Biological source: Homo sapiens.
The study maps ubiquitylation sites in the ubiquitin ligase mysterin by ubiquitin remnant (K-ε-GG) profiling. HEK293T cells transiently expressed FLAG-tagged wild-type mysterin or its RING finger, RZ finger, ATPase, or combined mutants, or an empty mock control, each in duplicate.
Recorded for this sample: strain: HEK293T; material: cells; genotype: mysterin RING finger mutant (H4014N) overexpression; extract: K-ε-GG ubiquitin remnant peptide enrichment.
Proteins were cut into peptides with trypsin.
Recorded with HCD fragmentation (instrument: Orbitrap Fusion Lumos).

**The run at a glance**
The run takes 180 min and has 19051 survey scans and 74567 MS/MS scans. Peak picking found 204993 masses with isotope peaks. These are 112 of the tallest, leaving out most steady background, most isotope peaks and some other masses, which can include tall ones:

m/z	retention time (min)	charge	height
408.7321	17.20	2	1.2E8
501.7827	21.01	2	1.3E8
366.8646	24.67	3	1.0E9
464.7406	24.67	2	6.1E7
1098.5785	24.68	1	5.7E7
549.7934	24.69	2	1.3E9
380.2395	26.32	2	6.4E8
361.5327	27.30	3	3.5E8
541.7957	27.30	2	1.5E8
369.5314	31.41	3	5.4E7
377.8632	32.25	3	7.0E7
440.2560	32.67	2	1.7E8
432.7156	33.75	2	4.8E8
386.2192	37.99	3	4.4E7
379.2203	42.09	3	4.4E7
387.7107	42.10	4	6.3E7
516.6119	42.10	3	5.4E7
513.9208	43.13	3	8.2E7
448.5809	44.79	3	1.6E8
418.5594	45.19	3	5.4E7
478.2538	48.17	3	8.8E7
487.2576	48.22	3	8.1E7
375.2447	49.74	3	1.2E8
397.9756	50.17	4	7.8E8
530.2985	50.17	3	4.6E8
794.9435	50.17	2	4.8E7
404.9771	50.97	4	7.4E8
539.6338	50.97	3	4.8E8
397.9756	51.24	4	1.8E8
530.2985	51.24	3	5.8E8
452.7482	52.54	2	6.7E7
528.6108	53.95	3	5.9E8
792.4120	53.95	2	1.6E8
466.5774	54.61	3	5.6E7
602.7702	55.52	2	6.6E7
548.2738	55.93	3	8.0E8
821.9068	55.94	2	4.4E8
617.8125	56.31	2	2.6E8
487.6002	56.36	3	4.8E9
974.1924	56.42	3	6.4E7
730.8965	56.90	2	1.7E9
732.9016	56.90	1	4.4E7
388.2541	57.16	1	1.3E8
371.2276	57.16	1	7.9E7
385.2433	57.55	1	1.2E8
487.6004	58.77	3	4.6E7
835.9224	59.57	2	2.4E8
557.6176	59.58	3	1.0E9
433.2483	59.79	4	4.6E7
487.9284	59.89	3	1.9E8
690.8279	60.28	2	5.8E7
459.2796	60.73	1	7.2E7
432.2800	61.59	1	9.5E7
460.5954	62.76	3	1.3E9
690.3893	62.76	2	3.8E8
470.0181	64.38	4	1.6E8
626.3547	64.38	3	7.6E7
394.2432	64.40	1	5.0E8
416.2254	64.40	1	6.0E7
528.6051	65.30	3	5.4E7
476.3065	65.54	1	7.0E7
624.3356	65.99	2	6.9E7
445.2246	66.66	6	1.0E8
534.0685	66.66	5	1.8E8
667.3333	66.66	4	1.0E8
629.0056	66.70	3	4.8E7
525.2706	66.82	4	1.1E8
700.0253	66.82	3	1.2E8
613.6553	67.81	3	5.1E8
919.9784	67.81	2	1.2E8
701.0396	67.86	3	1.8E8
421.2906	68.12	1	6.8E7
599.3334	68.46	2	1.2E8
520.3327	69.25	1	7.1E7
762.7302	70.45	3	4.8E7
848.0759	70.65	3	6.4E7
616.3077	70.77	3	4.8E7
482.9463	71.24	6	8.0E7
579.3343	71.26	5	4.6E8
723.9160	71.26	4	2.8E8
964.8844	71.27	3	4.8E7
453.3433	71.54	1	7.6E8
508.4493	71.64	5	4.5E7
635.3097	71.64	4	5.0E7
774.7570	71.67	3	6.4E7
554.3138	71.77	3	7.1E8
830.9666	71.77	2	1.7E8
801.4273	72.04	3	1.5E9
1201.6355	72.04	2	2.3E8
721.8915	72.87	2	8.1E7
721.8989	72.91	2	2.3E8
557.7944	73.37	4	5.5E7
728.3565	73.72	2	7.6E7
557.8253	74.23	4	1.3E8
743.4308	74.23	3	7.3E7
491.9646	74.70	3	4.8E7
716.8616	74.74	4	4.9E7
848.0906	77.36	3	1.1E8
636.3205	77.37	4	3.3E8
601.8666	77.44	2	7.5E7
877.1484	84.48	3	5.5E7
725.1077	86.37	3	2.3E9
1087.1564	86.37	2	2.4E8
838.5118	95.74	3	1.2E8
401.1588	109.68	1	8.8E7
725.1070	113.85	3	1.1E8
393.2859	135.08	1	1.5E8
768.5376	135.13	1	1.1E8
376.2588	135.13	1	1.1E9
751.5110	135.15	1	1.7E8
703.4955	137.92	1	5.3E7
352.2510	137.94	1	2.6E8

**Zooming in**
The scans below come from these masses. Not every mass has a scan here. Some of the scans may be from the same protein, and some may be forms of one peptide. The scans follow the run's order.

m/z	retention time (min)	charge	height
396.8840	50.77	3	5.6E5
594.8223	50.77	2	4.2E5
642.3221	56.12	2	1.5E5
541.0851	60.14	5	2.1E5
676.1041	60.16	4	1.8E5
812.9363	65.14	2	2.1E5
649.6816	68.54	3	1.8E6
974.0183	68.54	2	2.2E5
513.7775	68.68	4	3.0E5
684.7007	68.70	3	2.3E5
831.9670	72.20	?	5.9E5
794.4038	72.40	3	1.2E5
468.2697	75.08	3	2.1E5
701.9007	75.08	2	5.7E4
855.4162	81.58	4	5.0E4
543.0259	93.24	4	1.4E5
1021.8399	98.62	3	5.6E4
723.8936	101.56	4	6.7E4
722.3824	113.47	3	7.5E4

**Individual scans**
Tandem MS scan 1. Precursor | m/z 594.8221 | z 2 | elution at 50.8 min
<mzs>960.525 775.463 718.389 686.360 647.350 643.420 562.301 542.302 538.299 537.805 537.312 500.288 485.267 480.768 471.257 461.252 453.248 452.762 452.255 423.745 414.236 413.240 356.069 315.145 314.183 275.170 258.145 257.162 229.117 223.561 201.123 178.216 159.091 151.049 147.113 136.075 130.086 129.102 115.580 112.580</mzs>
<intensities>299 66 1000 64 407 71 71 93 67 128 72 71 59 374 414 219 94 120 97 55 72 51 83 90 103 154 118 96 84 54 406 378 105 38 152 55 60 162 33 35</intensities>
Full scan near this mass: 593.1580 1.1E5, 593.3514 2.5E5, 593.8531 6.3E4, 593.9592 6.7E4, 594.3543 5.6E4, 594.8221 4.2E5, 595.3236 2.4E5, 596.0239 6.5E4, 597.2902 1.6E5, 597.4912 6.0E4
Peptide candidates:
* DLK[GG]ASVWQK - 99%
Interpreted peaks: {"129.10": "y1-H2O", "130.09": "y1-NH3", "147.11": "y1", "159.09": "W immonium", "201.12": "a2", "229.12": "b2", "257.16": "y2-H2O", "258.15": "y2-NH3", "275.17": "y2", "314.18": "int K[GG]A", "315.15": "int WQ", "453.25": "b3-H2O", "461.25": "y3", "471.26": "b3", "480.77": "y7 2+", "537.31": "y8 2+", "542.30": "b4", "647.35": "y5", "718.39": "y6", "960.53": "y7"}

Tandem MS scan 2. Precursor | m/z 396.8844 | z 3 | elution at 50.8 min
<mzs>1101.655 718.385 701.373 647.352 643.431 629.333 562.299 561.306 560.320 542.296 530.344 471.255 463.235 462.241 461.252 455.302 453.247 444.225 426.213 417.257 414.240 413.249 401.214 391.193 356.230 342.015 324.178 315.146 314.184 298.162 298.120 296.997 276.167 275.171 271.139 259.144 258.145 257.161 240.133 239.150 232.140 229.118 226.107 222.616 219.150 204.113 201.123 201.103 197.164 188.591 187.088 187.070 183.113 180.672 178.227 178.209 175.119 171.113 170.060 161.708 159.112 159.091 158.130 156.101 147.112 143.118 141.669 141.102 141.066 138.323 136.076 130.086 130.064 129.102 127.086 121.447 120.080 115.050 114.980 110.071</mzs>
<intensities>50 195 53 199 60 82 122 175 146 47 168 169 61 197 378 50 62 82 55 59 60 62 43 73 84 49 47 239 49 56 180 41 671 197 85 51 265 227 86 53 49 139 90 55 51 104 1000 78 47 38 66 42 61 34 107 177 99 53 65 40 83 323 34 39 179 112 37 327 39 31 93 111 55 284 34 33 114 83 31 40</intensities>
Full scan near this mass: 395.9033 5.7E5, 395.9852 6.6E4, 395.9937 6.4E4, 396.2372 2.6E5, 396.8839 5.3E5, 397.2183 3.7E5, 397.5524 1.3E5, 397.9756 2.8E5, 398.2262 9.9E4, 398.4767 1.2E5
The same neutral mass as scan 1, in a different charge state and at about the same time. Shared peaks include that scan's b2, b3, b4, y1, y2, y3, y5 and y6.
Peptide candidates:
* DLK[GG]ASVWQK - 99%
Interpreted peaks: {"129.10": "y1-H2O", "130.09": "y1-NH3", "147.11": "y1", "159.09": "W immonium", "201.12": "a2", "222.62": "y3-NH3 2+", "229.12": "b2", "240.13": "y6 3+", "257.16": "y2-H2O", "258.15": "y2-NH3", "275.17": "y2", "324.18": "y5 2+", "401.21": "int K[GG]AS", "444.23": "y3-NH3", "453.25": "b3-H2O", "461.25": "y3", "471.26": "b3", "542.30": "b4", "560.32": "y4", "629.33": "b5", "647.35": "y5", "701.37": "y6-NH3", "718.39": "y6"}

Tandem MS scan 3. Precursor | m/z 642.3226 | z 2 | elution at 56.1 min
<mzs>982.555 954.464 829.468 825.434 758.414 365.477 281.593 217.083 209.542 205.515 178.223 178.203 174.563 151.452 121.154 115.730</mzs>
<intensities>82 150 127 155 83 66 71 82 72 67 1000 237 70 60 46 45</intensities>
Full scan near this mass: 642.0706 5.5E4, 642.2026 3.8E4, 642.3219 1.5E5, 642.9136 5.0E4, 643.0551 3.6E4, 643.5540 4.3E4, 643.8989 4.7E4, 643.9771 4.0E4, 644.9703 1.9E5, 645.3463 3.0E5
Peptide candidates:
* SELEFK[GG]FNR - 90%
Interpreted peaks: {"217.08": "b2", "825.43": "y5", "954.46": "y6"}

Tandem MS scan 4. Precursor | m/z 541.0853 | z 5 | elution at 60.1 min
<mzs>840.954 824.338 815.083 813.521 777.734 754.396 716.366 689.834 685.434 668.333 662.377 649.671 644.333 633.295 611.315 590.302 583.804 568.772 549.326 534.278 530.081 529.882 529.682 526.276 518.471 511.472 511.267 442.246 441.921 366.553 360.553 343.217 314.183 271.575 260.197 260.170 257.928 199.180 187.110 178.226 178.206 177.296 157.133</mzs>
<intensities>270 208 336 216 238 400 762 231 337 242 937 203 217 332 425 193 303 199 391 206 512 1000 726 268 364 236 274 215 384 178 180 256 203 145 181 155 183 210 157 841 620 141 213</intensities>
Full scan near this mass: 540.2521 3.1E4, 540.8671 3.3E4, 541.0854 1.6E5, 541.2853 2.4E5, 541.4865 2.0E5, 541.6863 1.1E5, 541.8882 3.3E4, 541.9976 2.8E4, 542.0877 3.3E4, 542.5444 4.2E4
Peptide candidates:
* K[GG]QALAEHEDELPEHFKPSQLIK - 99%
Interpreted peaks: {"260.20": "y2", "343.22": "y6 2+", "366.55": "y9 3+", "441.92": "y11 3+", "442.25": "b3", "549.33": "y9 2+", "568.77": "b9 2+", "633.30": "b10 2+", "649.67": "y16 3+", "662.38": "y11 2+", "685.43": "y6", "689.83": "b11 2+", "716.37": "y18 3+", "777.73": "y20 3+", "813.52": "y7", "840.95": "y14 2+"}

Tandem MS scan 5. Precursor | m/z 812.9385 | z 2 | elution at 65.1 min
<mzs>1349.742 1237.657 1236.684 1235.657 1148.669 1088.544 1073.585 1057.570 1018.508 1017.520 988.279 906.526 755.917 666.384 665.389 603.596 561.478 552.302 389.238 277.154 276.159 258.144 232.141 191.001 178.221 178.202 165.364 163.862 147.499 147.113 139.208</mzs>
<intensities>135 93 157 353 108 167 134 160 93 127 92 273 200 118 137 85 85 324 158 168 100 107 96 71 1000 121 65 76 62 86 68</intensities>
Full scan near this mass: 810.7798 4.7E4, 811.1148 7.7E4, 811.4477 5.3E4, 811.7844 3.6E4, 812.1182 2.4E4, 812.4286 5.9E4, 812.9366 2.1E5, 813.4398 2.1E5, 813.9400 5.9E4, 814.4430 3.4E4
Peptide candidates:
* GAFNSK[GG]QLLYLEK - 99%
Interpreted peaks: {"147.11": "y1", "258.14": "y2-H2O", "276.16": "y2", "389.24": "y3", "552.30": "y4", "665.39": "y5", "906.53": "y7", "1073.59": "b9", "1148.67": "y8", "1349.74": "b11"}

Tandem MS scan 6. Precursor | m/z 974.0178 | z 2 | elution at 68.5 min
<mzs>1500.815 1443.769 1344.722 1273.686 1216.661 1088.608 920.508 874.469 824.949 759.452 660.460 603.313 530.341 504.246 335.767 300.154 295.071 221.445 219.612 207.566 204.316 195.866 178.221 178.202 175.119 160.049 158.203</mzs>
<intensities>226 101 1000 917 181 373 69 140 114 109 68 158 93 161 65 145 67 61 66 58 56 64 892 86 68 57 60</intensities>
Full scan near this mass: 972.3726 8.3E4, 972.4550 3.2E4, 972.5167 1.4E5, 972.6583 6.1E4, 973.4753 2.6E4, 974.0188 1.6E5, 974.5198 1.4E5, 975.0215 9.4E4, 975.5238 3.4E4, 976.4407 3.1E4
Peptide candidates:
* LADFGVAGQLTDTQIK[GG]R - 99%
Interpreted peaks: {"175.12": "y1", "300.15": "b3", "504.25": "b5", "530.34": "y3", "603.31": "b6", "759.45": "y5", "874.47": "y6", "1088.61": "y8", "1216.66": "y9", "1273.69": "y10", "1344.72": "y11", "1500.82": "y13"}

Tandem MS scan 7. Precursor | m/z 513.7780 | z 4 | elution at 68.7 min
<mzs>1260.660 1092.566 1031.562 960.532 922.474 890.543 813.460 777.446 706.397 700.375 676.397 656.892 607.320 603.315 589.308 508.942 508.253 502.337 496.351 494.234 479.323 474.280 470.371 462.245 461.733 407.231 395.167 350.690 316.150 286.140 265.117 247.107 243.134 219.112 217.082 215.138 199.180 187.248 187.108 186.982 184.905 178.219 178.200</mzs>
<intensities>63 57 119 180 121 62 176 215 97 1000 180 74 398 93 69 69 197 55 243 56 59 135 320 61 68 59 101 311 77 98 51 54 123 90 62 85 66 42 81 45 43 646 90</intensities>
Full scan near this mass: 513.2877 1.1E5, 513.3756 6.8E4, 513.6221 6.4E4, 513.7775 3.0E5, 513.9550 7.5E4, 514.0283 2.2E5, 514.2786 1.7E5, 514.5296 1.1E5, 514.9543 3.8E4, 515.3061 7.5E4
Peptide candidates:
* EAHGIVVTDVAFLPEK[GG]GR - 99%
Interpreted peaks: {"217.08": "int TD", "219.11": "int AF", "286.14": "int DVA", "316.15": "int VTD", "350.69": "y5 2+", "395.17": "b4", "407.23": "y6 2+", "461.73": "b9 2+", "474.28": "y3", "508.25": "b5", "589.31": "b6-H2O", "603.32": "y4", "607.32": "b6", "700.38": "y5", "706.40": "b7", "813.46": "y6", "922.47": "b9", "960.53": "y7", "1031.56": "y8", "1092.57": "b11"}

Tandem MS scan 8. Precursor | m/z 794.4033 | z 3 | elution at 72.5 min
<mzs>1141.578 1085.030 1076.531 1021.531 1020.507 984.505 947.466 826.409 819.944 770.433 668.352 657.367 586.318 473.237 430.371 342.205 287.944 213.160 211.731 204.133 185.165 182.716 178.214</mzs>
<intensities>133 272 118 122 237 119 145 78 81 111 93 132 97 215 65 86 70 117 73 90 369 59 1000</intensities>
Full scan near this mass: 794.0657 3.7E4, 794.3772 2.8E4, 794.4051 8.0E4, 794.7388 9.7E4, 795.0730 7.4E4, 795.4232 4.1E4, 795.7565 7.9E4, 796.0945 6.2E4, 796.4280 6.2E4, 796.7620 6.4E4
Peptide candidates:
* VLEFK[GG]AHEGEIEDLALGPDGK - 90%
Interpreted peaks: {"185.17": "a2", "204.13": "y2", "213.16": "b2", "342.21": "b3", "473.24": "y5", "586.32": "y6", "657.37": "y7", "770.43": "y8", "1020.51": "y18 2+", "1076.53": "y19-NH3 2+", "1085.03": "y19 2+", "1141.58": "y20 2+"}

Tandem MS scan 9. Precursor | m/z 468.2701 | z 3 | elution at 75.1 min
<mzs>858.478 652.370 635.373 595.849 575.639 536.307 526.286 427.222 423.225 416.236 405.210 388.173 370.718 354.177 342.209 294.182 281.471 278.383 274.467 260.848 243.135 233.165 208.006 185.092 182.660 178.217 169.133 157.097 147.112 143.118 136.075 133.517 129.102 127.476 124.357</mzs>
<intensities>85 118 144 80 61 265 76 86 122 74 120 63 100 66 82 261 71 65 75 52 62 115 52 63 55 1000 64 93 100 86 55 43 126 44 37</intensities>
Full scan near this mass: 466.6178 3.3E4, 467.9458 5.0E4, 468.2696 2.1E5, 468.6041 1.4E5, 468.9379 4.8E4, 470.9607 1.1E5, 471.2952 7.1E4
Peptide candidates:
* VPSLEK[GG]VLEFK - 99%
Interpreted peaks: {"129.10": "y1-H2O", "147.11": "y1", "169.13": "a2", "294.18": "y2", "405.21": "y3-H2O", "423.23": "y3", "427.22": "int PSLE", "526.29": "b5", "536.31": "y4", "635.37": "y5", "652.37": "y10 2+"}

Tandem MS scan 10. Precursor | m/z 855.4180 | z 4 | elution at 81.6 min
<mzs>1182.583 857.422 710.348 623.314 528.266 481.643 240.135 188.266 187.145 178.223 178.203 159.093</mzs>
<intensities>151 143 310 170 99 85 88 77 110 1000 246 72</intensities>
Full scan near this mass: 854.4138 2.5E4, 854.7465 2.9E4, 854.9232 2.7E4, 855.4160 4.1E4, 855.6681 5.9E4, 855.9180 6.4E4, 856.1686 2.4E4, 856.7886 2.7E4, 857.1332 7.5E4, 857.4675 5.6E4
Peptide candidates:
* ASVWQK[GG]DQLVTQLHWQEN[Deamidated]GPTFSSTPYR - 50%
Interpreted peaks: {"159.09": "W immonium", "240.14": "b3-H2O", "528.27": "y9 2+", "623.31": "y5", "710.35": "y6", "857.42": "y7", "1182.58": "b19 2+"}

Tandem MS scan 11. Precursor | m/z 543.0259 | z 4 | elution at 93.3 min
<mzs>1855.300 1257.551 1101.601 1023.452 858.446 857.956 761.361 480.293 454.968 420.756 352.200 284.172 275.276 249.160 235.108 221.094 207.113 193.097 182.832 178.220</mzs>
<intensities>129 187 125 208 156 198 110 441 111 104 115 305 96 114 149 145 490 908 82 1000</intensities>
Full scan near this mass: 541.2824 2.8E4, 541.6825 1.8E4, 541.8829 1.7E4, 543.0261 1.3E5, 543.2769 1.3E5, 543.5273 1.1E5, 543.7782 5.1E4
Peptide candidates:
* GYSFYLAHEFFDVLPVHK - 90%
Interpreted peaks: {"193.10": "a2", "207.11": "int SF-CO", "221.09": "b2", "235.11": "int SF", "284.17": "y2", "480.29": "y4", "857.96": "y14 2+", "1101.60": "y9"}

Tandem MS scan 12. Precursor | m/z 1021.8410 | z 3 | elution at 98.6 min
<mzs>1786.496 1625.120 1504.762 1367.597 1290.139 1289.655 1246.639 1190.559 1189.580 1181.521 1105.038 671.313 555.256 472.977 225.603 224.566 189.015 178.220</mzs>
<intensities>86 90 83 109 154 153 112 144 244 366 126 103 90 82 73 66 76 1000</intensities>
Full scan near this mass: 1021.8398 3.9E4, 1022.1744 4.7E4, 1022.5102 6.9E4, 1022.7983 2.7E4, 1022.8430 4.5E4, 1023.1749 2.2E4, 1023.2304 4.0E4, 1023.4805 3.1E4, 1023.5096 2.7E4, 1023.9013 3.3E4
Peptide candidates:
* ADIWSLGITAIELAK[GG]GEPPNSDMHPMR - 60%
Interpreted peaks: {"555.26": "b5-H2O", "671.31": "y5", "1181.52": "y10", "1189.58": "y21 2+", "1289.66": "y23 2+", "1367.60": "y12"}

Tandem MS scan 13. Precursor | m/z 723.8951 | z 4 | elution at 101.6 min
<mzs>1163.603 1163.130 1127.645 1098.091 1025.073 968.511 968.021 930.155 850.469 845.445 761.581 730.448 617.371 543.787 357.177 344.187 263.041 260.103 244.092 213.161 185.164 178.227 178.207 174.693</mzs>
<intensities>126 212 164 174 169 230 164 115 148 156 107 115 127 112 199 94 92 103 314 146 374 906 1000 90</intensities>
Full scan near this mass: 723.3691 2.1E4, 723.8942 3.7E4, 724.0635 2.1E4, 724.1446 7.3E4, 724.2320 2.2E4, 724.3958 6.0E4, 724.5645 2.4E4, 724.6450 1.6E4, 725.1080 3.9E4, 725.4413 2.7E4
Peptide candidates:
* VLDQIEFLDTK[GG]YSVGIHNLLAYVK - 75%
* VLDQIEFLDTKYSVGIHNLLAYVK[GG] - 15%
The site of the modification is ambiguous.
Interpreted peaks, assuming the first: {"185.16": "a2", "213.16": "b2", "357.18": "int LDQ", "845.45": "b7", "968.02": "y16 2+", "968.51": "b16 2+", "1098.09": "y18 2+", "1127.65": "y10"}

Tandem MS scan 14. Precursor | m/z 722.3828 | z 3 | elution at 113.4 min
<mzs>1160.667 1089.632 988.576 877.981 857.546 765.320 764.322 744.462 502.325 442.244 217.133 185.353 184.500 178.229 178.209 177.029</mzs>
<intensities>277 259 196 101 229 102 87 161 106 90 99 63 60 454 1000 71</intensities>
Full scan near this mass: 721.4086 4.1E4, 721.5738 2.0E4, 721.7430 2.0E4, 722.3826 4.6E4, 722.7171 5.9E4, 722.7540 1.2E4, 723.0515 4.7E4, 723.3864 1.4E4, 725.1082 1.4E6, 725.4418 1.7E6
Peptide candidates:
* AGPFDEFQIATMLK[GG]EILK - 90%
Interpreted peaks: {"502.33": "y4", "744.46": "y5", "764.32": "b7", "857.55": "y6", "988.58": "y7", "1089.63": "y8", "1160.67": "y9"}

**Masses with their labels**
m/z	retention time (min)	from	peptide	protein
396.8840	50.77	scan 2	DLK[GG]ASVWQK	PREB
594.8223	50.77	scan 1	DLK[GG]ASVWQK	PREB
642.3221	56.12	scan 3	SELEFK[GG]FNR	NANS
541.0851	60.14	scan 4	K[GG]QALAEHEDELPEHFKPSQLIK	PHF2
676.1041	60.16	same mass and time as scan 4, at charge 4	K[GG]QALAEHEDELPEHFKPSQLIK	PHF2
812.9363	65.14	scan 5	GAFNSK[GG]QLLYLEK	PTP4A1 (or a close relative)
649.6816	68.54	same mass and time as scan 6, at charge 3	LADFGVAGQLTDTQIK[GG]R	STK26 (or a close relative)
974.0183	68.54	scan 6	LADFGVAGQLTDTQIK[GG]R	STK26 (or a close relative)
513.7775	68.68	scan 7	EAHGIVVTDVAFLPEK[GG]GR	PREB
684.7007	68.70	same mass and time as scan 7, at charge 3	EAHGIVVTDVAFLPEK[GG]GR	PREB
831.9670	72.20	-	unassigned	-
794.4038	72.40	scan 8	VLEFK[GG]AHEGEIEDLALGPDGK	PREB
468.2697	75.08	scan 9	VPSLEK[GG]VLEFK	PREB
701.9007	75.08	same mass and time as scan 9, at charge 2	VPSLEK[GG]VLEFK	PREB
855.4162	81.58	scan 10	ASVWQK[GG]DQLVTQLHWQEN[Deamidated]GPTFSSTPYR (only a guess)	PREB, if the peptide is right
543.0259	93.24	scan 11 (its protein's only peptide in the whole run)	GYSFYLAHEFFDVLPVHK	NDUFAF7 (rests on one peptide)
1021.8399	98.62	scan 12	ADIWSLGITAIELAK[GG]GEPPNSDMHPMR (uncertain)	STK26, if the peptide is right
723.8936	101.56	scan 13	VLDQIEFLDTK[GG]YSVGIHNLLAYVK (site uncertain)	IFIT1
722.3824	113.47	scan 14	AGPFDEFQIATMLK[GG]EILK	STK26

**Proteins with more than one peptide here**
- Scans 1, 2, 7, 8 and 9: 4 peptides of Guanine nucleotide-exchange factor SEC12 (PREB, Q9HCU5). These scans cover residues 183-209, 216-224 and 340-357 of its 417 residues. Scan 10 may belong here too.
- Scans 6 and 14: 2 peptides of Serine/threonine-protein kinase 26 (STK26, Q9P289). These scans cover residues 113-130 and 160-176 of its 416 residues. 1 of the peptides could also come from a close relative. Scan 12 may belong here too.